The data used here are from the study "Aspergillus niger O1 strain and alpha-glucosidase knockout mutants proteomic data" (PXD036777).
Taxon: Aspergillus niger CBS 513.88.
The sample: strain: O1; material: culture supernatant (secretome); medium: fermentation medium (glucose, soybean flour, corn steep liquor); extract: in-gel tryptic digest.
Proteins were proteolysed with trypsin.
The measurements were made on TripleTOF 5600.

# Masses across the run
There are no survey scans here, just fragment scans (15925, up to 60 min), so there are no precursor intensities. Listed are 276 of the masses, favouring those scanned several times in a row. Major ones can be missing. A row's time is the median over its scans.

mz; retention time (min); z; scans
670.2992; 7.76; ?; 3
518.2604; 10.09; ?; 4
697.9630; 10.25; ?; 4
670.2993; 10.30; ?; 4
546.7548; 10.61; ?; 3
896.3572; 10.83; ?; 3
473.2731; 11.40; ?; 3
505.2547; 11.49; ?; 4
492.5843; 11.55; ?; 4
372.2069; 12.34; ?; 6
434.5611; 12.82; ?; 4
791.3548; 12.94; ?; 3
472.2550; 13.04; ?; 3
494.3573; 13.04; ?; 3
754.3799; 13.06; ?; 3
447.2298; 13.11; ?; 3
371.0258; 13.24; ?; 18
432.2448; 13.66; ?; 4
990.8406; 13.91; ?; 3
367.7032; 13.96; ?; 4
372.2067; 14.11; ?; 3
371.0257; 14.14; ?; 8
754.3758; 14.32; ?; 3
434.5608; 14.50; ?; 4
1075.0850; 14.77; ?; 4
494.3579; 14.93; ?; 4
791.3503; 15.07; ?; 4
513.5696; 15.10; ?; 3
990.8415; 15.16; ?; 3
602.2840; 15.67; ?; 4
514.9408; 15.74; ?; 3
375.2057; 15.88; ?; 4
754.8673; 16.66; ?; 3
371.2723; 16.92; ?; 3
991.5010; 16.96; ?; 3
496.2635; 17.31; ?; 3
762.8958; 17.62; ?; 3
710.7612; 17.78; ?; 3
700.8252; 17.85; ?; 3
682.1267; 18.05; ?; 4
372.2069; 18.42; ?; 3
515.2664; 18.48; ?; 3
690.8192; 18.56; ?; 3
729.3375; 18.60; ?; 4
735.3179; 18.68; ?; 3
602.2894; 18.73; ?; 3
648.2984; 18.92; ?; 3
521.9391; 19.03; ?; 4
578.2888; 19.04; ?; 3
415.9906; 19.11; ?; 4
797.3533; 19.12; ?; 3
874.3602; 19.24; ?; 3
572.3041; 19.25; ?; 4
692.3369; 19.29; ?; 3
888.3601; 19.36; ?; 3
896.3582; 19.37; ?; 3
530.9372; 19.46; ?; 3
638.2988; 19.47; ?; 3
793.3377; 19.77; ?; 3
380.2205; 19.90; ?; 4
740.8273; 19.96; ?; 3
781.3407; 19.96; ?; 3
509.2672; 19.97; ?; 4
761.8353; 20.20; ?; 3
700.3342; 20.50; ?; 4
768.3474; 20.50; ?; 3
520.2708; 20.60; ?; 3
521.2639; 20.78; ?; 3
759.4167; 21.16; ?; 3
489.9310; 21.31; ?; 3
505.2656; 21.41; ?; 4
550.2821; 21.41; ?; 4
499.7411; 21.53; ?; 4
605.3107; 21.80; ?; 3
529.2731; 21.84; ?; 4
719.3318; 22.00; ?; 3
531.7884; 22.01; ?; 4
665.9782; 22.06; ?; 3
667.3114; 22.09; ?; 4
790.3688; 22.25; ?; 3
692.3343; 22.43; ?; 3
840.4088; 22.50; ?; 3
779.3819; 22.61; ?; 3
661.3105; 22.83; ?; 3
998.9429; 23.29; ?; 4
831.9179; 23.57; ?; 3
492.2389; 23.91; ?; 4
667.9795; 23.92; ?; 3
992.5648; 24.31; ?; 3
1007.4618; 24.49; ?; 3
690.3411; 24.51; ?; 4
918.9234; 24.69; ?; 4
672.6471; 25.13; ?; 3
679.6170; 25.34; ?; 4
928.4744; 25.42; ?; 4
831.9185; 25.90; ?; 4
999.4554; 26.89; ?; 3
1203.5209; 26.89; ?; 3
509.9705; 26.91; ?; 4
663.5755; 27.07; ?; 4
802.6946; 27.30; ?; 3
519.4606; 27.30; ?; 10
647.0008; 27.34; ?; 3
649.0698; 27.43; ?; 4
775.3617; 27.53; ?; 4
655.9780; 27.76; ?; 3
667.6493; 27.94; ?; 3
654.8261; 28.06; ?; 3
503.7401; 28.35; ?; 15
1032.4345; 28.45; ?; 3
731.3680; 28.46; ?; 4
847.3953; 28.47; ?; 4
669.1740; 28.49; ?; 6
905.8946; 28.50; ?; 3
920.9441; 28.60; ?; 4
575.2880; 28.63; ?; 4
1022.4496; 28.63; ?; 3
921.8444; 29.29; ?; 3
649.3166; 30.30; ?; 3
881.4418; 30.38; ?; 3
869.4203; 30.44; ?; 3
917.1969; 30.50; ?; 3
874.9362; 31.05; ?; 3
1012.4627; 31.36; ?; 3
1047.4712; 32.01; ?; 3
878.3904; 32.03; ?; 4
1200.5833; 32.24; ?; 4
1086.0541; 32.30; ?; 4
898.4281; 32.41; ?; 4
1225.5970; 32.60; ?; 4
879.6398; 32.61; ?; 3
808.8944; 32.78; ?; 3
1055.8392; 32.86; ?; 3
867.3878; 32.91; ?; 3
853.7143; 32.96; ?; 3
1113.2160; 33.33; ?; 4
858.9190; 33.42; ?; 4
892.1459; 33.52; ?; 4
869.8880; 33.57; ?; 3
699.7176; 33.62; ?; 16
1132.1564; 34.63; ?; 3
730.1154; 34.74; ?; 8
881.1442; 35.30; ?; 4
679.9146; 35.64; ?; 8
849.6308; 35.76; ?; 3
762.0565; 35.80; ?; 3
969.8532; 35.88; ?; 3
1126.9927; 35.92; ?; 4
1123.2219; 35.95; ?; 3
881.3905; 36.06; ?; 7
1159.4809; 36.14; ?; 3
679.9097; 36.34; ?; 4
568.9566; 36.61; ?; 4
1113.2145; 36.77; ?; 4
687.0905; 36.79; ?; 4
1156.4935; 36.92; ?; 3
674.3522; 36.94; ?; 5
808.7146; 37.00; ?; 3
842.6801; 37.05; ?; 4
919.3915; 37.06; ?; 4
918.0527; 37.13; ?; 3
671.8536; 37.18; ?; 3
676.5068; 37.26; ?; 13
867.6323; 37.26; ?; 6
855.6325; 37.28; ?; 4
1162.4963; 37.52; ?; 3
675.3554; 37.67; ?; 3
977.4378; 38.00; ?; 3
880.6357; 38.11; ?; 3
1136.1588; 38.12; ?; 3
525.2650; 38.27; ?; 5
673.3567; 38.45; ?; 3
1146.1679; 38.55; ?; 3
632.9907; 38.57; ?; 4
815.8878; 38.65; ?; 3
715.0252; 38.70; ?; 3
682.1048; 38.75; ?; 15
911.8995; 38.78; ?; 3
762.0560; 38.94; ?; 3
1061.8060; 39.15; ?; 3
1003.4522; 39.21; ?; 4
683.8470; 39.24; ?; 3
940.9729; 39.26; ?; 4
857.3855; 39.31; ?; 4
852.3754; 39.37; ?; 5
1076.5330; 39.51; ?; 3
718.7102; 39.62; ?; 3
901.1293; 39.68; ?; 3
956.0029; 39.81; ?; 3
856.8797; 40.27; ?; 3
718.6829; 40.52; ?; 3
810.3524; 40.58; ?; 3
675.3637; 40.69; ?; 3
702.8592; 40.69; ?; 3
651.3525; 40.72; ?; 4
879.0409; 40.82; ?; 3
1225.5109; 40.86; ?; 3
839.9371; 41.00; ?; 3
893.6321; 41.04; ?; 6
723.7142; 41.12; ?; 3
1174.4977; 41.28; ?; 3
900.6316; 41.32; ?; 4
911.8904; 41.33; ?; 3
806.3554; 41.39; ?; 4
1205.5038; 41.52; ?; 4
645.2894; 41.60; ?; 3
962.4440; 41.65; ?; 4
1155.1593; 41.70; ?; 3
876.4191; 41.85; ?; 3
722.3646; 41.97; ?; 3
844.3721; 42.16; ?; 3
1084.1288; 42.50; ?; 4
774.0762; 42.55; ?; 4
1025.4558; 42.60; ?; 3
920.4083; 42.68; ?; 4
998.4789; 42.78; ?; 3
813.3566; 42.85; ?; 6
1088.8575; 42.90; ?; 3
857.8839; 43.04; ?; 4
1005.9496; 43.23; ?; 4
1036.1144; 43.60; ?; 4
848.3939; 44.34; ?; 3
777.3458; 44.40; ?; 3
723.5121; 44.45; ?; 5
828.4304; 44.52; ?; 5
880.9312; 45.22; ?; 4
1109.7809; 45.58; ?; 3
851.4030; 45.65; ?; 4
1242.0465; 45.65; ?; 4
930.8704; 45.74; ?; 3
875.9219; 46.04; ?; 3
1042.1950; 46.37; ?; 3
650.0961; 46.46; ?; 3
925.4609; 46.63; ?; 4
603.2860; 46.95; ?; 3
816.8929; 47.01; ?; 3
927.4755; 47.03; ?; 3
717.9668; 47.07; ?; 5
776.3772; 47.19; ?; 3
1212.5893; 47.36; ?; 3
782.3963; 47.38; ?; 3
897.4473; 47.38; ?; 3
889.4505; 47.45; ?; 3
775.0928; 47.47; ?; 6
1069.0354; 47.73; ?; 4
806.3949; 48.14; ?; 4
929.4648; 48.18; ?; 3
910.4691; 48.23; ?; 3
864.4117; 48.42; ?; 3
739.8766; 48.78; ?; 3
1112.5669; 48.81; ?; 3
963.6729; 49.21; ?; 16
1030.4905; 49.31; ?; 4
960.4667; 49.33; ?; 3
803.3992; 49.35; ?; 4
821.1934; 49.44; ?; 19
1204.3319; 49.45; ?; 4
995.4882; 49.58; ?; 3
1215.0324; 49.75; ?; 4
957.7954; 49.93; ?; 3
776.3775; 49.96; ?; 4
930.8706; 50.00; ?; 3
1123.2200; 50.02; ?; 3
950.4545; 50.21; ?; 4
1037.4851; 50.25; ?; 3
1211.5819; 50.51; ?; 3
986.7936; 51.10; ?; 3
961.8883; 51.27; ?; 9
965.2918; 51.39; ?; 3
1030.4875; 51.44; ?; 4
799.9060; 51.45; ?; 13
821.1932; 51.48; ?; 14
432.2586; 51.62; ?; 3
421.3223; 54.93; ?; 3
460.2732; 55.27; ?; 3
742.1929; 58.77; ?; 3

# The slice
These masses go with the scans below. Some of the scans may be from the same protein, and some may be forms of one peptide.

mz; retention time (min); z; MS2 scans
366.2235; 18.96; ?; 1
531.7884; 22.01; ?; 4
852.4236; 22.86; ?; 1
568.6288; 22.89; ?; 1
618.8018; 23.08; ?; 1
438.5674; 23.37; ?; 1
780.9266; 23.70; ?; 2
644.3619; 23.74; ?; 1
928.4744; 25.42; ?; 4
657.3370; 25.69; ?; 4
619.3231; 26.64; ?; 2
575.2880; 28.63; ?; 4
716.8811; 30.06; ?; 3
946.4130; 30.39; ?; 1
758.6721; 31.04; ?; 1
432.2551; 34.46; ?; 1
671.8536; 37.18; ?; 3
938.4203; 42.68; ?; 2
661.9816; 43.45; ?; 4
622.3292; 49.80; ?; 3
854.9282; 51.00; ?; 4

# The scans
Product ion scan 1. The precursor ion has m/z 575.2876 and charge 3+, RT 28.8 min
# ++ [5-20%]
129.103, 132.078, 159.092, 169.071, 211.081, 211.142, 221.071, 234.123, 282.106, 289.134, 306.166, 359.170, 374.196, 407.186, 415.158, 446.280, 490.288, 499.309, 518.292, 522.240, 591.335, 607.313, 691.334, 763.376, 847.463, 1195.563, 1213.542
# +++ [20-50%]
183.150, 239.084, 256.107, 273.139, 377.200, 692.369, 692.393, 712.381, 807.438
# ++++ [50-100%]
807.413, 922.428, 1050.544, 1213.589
Candidate peptides: {"NWPIYKDDTTIAMR": "secure, 99%"}
Identified fragments:
mz,ion
159.092,imm(W)
273.139,a2
289.134,y2-17
306.166,y2
377.200,y3
490.288,y4
591.335,y5
607.313,y10^2+
692.369,y6
712.381,y12^2+
807.413,y7
922.428,y8
1050.544,y9
1195.563,y10-18
1213.589,y10

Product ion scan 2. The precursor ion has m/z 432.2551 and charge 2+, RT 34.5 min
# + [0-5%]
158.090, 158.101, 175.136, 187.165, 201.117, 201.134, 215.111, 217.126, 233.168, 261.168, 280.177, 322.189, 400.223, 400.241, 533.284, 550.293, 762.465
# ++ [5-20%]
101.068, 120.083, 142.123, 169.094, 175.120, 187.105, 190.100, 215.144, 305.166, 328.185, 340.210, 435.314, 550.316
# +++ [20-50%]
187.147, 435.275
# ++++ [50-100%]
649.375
Candidate peptides: {"TLVDLFR": "secure, 99%"}
Identified fragments:
mz,ion
120.083,imm(F)
158.090,y1-17
175.120,y1
187.147,a2
215.144,b2
305.166,y2-17
322.189,y2
328.185,LVD internal
435.275,y3
533.284,y4-17
550.293,y4
649.375,y5
762.465,y6

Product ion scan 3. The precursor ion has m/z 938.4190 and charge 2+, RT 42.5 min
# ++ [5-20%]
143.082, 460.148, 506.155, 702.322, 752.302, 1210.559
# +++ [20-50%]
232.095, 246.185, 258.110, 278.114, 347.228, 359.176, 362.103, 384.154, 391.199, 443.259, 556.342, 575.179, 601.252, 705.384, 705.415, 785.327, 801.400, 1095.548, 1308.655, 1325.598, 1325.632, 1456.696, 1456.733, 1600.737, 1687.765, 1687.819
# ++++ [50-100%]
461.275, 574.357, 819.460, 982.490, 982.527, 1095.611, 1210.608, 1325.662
Candidate peptides: {"STSGSMDDLYNMINTVK": "secure, 99%"}
Identified fragments:
mz,ion
232.095,SGS internal
246.185,y2
258.110,b3-18
278.114,YN internal
347.228,y3
359.176,NMI internal
362.103,MDD internal
391.199,LYN internal
443.259,y4-18
461.275,y4
556.342,y5-18
574.357,y5
705.384,y6
801.400,y7-18
819.460,y7
982.490,y8
1095.611,y9
1210.608,y10
1308.655,y11-17
1325.632,y11
1456.696,y12
1600.737,y14
1687.765,y15

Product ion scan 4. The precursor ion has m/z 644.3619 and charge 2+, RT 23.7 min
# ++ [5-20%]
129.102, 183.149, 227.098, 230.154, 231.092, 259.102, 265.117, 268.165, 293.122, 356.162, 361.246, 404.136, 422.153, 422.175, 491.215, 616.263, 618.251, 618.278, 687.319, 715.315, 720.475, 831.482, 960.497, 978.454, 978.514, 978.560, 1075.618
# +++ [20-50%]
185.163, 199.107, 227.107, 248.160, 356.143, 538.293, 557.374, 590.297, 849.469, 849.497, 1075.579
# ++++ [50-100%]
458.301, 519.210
Candidate peptides: {"IVPEEYVPITK": "secure, 99%"}
Identified fragments:
mz,ion
129.102,y1-18
185.163,a2
199.107,PE-28 internal
227.107,PE internal
230.154,y2-18
248.160,y2
356.143,PEE internal
361.246,y3
422.153,EEY internal
458.301,y4
519.210,PEEY internal
538.293,y9^2+
557.374,y5
618.278,PEEYV internal
831.482,y7-18
849.469,y7
960.497,y8-18
978.514,y8
1075.579,y9

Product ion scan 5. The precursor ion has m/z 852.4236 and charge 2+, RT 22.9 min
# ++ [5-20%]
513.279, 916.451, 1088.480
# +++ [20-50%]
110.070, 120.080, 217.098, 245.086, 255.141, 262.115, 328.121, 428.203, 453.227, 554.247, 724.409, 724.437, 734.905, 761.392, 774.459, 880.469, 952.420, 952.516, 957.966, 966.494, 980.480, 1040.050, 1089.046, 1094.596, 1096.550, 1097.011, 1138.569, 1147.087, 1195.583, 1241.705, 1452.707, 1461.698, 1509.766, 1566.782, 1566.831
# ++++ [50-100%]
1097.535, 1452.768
Candidate peptides: {"HGGPNFEQLPINQPR": "probable, 90%"}
Identified fragments:
mz,ion
110.070,imm(H)
120.080,imm(F)
255.141,y2-17
724.409,y6
980.480,b9
1094.596,y9
1241.705,y10
1452.768,y12
1509.766,y13
1566.782,y14

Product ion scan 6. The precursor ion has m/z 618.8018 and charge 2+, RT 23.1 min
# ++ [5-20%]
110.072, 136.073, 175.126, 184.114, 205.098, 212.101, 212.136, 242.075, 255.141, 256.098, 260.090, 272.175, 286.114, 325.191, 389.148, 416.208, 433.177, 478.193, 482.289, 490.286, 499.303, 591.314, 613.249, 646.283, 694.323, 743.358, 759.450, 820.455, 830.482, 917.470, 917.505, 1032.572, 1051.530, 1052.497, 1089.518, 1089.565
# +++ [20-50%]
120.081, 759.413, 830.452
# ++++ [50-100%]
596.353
Candidate peptides: {"FGDSAYPNLPR": "secure, 99%"}
Identified fragments:
mz,ion
120.081,imm(F)
136.073,imm(Y)
205.098,b2
212.101,PN internal
242.075,GDS-18 internal
255.141,y2-17
260.090,GDS internal
272.175,y2
325.191,PNL internal
389.148,b4-18
478.193,b5
482.289,y4-17
499.303,y4
596.353,y5
759.413,y6
830.452,y7
917.470,y8
1089.518,y10

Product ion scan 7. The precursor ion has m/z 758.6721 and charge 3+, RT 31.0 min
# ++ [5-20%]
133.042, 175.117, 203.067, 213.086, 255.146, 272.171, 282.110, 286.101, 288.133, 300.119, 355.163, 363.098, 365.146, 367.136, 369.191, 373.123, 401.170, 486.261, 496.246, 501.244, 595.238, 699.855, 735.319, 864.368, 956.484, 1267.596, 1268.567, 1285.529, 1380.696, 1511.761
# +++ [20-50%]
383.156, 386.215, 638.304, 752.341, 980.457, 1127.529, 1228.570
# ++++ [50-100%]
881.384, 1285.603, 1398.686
Candidate peptides: {"SDC(+57.02)PDSTLLGTFVENHDNPR": "secure, 99%"}
Identified fragments:
mz,ion
133.042,imm(C(cam))
175.117,y1
203.067,b2
213.086,PD internal
255.146,y2-17
272.171,y2
282.110,PDS-18 internal
300.119,PDS internal
363.098,b3
367.136,NHD internal
369.191,y3-17
373.123,DC(+57.02)P internal
386.215,y3
401.170,PDST internal
501.244,y4
638.304,y5
699.855,y12^2+
735.319,y6-17
752.341,y6
864.368,y7-17
881.384,y7
956.484,y17^2+
980.457,y8
1127.529,y9
1228.570,y10
1267.596,y11-18
1268.567,y11-17
1285.603,y11
1380.696,y12-18
1398.686,y12
1511.761,y13

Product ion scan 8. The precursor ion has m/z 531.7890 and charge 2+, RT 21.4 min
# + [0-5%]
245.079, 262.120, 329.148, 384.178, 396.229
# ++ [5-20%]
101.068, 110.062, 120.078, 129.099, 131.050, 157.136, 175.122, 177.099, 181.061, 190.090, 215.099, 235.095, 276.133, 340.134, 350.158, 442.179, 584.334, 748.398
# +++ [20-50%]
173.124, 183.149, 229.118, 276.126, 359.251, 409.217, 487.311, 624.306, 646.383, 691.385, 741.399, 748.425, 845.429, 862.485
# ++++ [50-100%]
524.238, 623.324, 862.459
Candidate peptides: {"TVNGGFQIAR": "secure, 99%"}
Identified fragments:
mz,ion
120.078,imm(F)
173.124,a2
175.122,y1
262.120,GGF internal
359.251,y3
487.311,y4
691.385,y6
748.398,y7
845.429,y8-17
862.459,y8

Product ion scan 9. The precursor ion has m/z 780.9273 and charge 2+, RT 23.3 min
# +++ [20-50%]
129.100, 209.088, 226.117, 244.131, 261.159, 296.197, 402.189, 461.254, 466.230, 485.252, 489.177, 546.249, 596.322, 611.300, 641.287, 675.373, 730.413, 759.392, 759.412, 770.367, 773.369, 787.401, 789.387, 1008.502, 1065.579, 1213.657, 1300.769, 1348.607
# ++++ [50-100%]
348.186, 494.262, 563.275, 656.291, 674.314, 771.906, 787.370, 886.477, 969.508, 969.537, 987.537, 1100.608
Candidate peptides: {"KGTDGSQIVTILSNK": "secure, 99%"}
Identified fragments:
mz,ion
129.100,y1-18
244.131,y2-17
261.159,y2
348.186,y3
402.189,b4
461.254,y4
485.252,b10-18^2+
494.262,b10^2+
546.249,b6
656.291,b7-18
674.314,b7
759.412,a8
770.367,b8-17
771.906,p-18^2+
787.401,b8
886.477,b9
969.508,b10-18
987.537,b10
1100.608,b11
1213.657,b12
1300.769,b13

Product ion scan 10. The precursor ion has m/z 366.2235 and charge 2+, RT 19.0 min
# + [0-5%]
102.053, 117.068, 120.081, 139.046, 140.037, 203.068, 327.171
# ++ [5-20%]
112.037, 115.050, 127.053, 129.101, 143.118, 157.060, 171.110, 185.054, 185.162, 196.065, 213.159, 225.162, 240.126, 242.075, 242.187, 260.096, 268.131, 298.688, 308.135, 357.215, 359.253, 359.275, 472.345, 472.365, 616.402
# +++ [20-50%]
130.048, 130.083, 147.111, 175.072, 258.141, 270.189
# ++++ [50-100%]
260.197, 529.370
Candidate peptides: {"DSGLVLK": "uncertain, 50%", "DSGLVIK": "uncertain, 50%"}
Identified fragments (top candidate):
mz,ion
129.101,y1-18
130.083,y1-17
143.118,GL-28 internal
147.111,y1
171.110,GL internal
175.072,a2
185.054,b2-18
185.162,LV-28 internal
203.068,b2
213.159,LV internal
242.075,b3-18
242.187,y2-18
258.141,SGL internal
260.096,b3
260.197,y2
357.215,p-18^2+
359.275,y3
472.345,y4
529.370,y5
616.402,y6

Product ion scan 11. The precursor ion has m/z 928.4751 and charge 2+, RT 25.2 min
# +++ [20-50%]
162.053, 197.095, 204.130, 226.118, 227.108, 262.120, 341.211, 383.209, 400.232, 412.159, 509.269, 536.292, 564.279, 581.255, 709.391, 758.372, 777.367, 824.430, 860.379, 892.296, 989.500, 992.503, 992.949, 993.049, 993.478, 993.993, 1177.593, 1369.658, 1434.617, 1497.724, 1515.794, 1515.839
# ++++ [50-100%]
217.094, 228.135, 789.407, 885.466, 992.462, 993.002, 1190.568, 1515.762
Candidate peptides: {"AGVIPESLHQDTVGTFGK": "probable, 90%"}
Identified fragments:
mz,ion
204.130,y2
228.135,b3
341.211,b4
509.269,y5
564.279,PESLH internal
709.391,y7
758.372,y14^2+
824.430,y8
1497.724,y14-18
1515.762,y14

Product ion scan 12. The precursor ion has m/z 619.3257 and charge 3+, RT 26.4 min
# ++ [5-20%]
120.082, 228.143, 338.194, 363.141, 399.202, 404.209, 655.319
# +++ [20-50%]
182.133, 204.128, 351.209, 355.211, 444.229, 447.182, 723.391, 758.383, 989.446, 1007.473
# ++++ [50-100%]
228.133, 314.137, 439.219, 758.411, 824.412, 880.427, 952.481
Same neutral mass as scan 11, in a different charge state. Shared peaks include that scan's b3, y2, y8 and y14^2+.
Candidate peptides: {"AGVIPESLHQDTVGTFGK": "probable, 90%"}
Identified fragments:
mz,ion
120.082,imm(F)
204.128,y2
228.133,b3
314.137,PES internal
351.209,y3
355.211,y7^2+
404.209,y8-17^2+
758.383,y14^2+
824.412,y8
952.481,y9

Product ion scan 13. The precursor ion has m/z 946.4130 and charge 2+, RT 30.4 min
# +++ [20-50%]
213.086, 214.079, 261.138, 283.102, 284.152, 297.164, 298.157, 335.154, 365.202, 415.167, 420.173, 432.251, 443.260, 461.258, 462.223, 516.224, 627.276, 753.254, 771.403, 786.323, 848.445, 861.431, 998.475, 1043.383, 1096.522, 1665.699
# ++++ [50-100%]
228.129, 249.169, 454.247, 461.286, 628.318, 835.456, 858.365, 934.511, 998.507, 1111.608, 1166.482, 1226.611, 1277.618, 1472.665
Relative to scan 3, the neutral mass is about 15.99 Da heavier. Shifted by that mass: scan 3's y7 to 835.456, y9 to 1111.608, y10 to 1226.611, y12 to 1472.665.
Candidate peptides: {"STSGSMDDLYNM(+15.99)INTVK": "probable, 90%"}
Identified fragments:
mz,ion
420.173,b5
443.260,y4-18
461.258,y4
835.456,y7
934.511,y8-64
998.507,y8
1111.608,y9
1226.611,y10
1472.665,y12

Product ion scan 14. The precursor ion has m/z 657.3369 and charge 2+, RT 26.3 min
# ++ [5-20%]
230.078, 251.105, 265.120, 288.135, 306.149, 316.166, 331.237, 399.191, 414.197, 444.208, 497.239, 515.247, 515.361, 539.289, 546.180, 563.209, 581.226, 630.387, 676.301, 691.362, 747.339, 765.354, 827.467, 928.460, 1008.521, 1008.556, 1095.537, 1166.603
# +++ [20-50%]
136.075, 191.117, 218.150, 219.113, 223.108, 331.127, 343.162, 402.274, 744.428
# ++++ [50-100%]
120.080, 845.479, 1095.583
Candidate peptides: {"FASYTNDIALAK": "secure, 99%"}
Identified fragments:
mz,ion
120.080,imm(F)
136.075,imm(Y)
191.117,a2
218.150,y2
219.113,b2
223.108,SY-28 internal
230.078,ND internal
251.105,SY internal
265.120,YT internal
288.135,b3-18
306.149,b3
331.127,TND internal
331.237,y3
343.162,NDI internal
402.274,y4
414.197,NDIA internal
444.208,TNDI internal
515.361,y5
539.289,y10-18^2+
630.387,y6
744.428,y7
827.467,y8-18
845.479,y8
1008.521,y9
1095.583,y10
1166.603,y11

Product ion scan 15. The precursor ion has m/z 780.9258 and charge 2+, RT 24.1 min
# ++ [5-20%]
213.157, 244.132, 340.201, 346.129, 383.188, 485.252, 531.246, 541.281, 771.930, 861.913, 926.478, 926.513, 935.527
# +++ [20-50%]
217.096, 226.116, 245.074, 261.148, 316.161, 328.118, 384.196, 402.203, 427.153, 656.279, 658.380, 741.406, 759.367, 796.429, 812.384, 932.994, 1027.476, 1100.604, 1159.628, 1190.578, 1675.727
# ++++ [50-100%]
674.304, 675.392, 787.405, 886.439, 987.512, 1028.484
Same precursor as scan 9. The peaks in common include scan 9's b7, b8 and b11.
Candidate peptides: {"KGTDGSQIVTILSNK": "secure, 99%"}
Identified fragments:
mz,ion
213.157,IV internal
244.132,y2-17
261.148,y2
384.196,b4-18
402.203,b4
485.252,b10-18^2+
656.279,b7-18
658.380,y6-17
674.304,b7
675.392,y6
771.930,p-18^2+
787.405,b8
886.439,b9
987.512,b10
1100.604,b11
1159.628,y11

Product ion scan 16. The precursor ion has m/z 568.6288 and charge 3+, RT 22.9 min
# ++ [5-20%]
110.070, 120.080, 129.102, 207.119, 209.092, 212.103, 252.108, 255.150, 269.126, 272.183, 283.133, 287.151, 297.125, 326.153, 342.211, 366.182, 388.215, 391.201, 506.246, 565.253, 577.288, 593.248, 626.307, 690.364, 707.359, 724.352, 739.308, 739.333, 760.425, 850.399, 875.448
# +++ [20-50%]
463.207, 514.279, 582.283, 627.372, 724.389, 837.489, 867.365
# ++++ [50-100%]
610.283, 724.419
Candidate peptides: {"HGGPNFEQLPINQPR": "secure, 99%"}
Identified fragments:
mz,ion
110.070,imm(H)
120.080,imm(F)
212.103,PN internal
252.108,b3
255.150,y2-17
269.126,GPN internal
272.183,y2
297.125,b6-17^2+
326.153,GGPN internal
463.207,b5
514.279,y4
582.283,a6
593.248,b6-17
610.283,b6
627.372,y5
707.359,y6-17
724.419,y6
739.308,b7
837.489,y7
867.365,b8

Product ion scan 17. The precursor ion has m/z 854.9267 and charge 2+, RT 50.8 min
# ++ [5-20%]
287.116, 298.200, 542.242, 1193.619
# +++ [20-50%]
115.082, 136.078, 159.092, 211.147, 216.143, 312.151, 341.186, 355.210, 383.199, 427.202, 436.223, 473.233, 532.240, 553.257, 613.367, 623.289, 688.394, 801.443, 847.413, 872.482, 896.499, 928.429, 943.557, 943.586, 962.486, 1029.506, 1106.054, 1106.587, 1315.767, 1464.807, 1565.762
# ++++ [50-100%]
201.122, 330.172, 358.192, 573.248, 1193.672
Candidate peptides: {"DLTWSYAALLTANNR": "secure, 99%"}
Identified fragments:
mz,ion
136.078,imm(Y)
159.092,imm(W)
201.122,a2
312.151,b3-18
330.172,b3
688.394,y6
801.443,y7
872.482,y8
943.557,y9
1106.587,y10
1193.619,y11

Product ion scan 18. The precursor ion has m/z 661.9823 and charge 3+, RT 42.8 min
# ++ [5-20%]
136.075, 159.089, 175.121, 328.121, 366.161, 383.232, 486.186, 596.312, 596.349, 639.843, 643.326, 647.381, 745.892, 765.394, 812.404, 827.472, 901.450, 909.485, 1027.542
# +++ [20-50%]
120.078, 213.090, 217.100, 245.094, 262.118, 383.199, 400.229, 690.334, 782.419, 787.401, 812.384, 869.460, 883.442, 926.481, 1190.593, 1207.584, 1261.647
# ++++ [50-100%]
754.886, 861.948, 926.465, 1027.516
Candidate peptides: {"FNVDETAYTGSWGRPQR": "secure, 99%"}
Identified fragments:
mz,ion
120.078,imm(F)
136.075,imm(Y)
175.121,y1
245.094,b2-17
262.118,b2
383.199,y3-17
400.229,y3
596.312,y5-17
639.843,y11^2+
690.334,y12^2+
754.886,y13^2+
782.419,y6-17
812.384,y14^2+
869.460,y7-17
926.465,y8-17
1027.516,y9-17
1190.593,y10-17
1207.584,y10
1261.647,y11-17

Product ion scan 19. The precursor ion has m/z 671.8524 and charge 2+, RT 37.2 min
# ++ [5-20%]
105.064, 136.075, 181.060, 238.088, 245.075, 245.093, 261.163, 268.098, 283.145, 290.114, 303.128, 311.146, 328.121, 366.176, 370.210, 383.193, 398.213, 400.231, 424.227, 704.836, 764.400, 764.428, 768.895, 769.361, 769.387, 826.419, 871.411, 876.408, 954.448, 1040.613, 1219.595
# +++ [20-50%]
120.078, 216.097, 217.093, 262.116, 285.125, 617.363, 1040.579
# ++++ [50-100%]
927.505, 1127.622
Candidate peptides: {"SQSIYFLLTDR": "secure, 99%"}
Identified fragments:
mz,ion
120.078,imm(F)
136.075,imm(Y)
216.097,b2
261.163,FL internal
285.125,b3-18
303.128,b3
398.213,b4-18
424.227,IYF internal
617.363,y5
764.428,y6
927.505,y7
1040.579,y8
1127.622,y9

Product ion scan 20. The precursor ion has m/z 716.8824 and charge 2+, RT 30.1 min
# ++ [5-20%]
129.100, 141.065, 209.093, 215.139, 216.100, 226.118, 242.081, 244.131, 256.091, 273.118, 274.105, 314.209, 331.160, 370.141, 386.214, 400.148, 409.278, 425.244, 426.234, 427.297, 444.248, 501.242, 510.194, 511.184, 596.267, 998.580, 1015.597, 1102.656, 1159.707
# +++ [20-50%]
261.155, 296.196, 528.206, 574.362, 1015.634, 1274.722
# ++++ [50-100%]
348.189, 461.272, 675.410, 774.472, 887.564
Compared with scan 9, the neutral mass is about 128.09 Da lighter. Shared peaks include that scan's y2 and y3. Shifted by that mass: scan 9's b4 to 274.105 (b3 here).
Candidate peptides: {"GTDGSQIVTILSNK": "secure, 99%"}
Identified fragments:
mz,ion
141.065,b2-18
215.139,TI internal
216.100,SQ internal
244.131,y2-17
256.091,b3-18
261.155,y2
273.118,GSQ internal
274.105,b3
296.196,IVT-18 internal
314.209,IVT internal
331.160,y3-17
348.189,y3
400.148,b5-18
427.297,IVTI internal
444.248,y4-17
461.272,y4
528.206,b6-18
574.362,y5
675.410,y6
774.472,y7
887.564,y8
998.580,y9-17
1015.597,y9
1102.656,y10
1159.707,y11
1274.722,y12

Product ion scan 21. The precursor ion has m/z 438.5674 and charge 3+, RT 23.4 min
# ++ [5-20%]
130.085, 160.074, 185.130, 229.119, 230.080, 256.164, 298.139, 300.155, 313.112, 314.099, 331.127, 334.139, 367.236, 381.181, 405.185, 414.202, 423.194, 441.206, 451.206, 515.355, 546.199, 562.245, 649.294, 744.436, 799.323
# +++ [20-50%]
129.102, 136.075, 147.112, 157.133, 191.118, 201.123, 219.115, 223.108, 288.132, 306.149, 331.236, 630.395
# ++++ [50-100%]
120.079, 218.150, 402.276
Same neutral mass as scan 14, at another charge, but 3 min earlier. Shared peaks include scan 14's b2, b3, y2, y3, y4, y5, y6 and y7.
Candidate peptides: {"FASYTNDIALAK": "secure, 99%"}
Identified fragments:
mz,ion
120.079,imm(F)
129.102,y1-18
130.085,y1-17
136.075,imm(Y)
147.112,y1
157.133,IA-28 internal
185.130,IA internal
191.118,a2
201.123,y2-17
218.150,y2
219.115,b2
229.119,DI internal
230.080,ND internal
256.164,ALA internal
288.132,b3-18
300.155,DIA internal
306.149,b3
313.112,TND-18 internal
331.127,TND internal
331.236,y3
402.276,y4
414.202,NDIA internal
423.194,ASYT internal
451.206,b4-18
515.355,y5
630.395,y6
744.436,y7
799.323,b7

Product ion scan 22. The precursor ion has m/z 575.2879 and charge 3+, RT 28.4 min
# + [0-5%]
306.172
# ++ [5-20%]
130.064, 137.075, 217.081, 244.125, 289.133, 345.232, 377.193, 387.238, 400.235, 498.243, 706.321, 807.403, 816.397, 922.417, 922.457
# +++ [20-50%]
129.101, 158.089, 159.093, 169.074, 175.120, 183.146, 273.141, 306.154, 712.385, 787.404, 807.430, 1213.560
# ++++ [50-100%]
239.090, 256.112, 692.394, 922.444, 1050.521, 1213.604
The same precursor as scan 1 and at about the same time. The peaks in common include that scan's y3, y7, y8, y9, y10 and y12^2+.
Candidate peptides: {"NWPIYKDDTTIAMR": "secure, 99%"}
Identified fragments:
mz,ion
158.089,y1-17
159.093,imm(W)
175.120,y1
217.081,DT internal
244.125,KD internal
273.141,a2
289.133,y2-17
306.154,y2
377.193,y3
692.394,y6
712.385,y12^2+
807.403,y7
922.417,y8
1050.521,y9
1213.604,y10

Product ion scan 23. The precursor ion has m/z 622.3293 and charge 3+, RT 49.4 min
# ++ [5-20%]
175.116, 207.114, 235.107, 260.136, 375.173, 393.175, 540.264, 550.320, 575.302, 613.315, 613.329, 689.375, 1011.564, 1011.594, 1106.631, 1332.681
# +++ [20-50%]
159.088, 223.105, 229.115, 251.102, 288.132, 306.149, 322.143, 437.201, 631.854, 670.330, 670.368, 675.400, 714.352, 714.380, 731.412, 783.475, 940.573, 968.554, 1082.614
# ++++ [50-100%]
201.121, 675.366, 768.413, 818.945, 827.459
Candidate peptides: {"DLTWSYAALLTANNRR": "probable, 90%"}
Identified fragments:
mz,ion
175.116,y1
201.121,a2
207.114,YA-28 internal
223.105,SY-28 internal
229.115,b2
235.107,YA internal
251.102,SY internal
260.136,TW-28 internal
288.132,TW internal
306.149,YAA internal
322.143,SYA internal
375.173,TWS internal
393.175,SYAA internal
550.320,y10^2+
613.315,y5-17
631.854,y11^2+
675.366,y12^2+
714.352,y6-17
731.412,y6
768.413,y13^2+
818.945,y14^2+
827.459,y7-17
1011.564,y9-17
1082.614,y10-17
1332.681,y12-17

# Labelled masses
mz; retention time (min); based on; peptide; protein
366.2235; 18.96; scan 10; DSGLVLK (I or L uncertain); GLAA
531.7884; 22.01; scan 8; TVNGGFQIAR; Contig An04c0070, genomic contig (A2QHW0)
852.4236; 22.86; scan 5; HGGPNFEQLPINQPR; Catalase (A2Q7Q4)
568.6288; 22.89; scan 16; HGGPNFEQLPINQPR; Catalase (A2Q7Q4)
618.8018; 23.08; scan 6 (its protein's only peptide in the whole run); FGDSAYPNLPR; Probable aspartic-type endopeptidase OPSB (A0A100IH97) (rests on one peptide)
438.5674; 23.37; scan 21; FASYTNDIALAK; amyA
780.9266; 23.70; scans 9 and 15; KGTDGSQIVTILSNK; amyA
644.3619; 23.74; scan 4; IVPEEYVPITK; Catalase (A2Q7Q4)
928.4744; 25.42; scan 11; AGVIPESLHQDTVGTFGK; Contig An02c0010, genomic contig (A2QBI7)
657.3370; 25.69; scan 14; FASYTNDIALAK; amyA
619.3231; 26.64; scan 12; AGVIPESLHQDTVGTFGK; Contig An02c0010, genomic contig (A2QBI7)
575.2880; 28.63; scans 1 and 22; NWPIYKDDTTIAMR; amyA
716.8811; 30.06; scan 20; GTDGSQIVTILSNK; amyA
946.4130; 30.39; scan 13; STSGSMDDLYNM(+15.99)INTVK; amyA
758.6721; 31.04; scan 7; SDC(+57.02)PDSTLLGTFVENHDNPR; amyA
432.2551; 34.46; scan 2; TLVDLFR; GLAA
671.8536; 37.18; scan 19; SQSIYFLLTDR; amyA
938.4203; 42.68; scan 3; STSGSMDDLYNMINTVK; amyA
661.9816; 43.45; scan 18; FNVDETAYTGSWGRPQR; GLAA
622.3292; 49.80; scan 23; DLTWSYAALLTANNRR; GLAA
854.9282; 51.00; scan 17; DLTWSYAALLTANNR; GLAA

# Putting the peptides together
- Scans 1, 3, 7, 9, 13, 14, 15, 19, 20, 21 and 22: 7 peptides of Alpha-amylase (amyA, A2QL05). These scans cover residues 28-38, 284-332 and 404-432 of its 498 residues.
- Scans 2, 10, 17, 18 and 23: 5 peptides of Glucoamylase (GLAA, P69328). These scans cover residues 79-92, 133-149 and 438-453 of its 640 residues.
- Scans 4, 5 and 16: 2 peptides of Catalase (An01g01550, A2Q7Q4). These scans cover residues 330-340 and 394-408 of its 727 residues.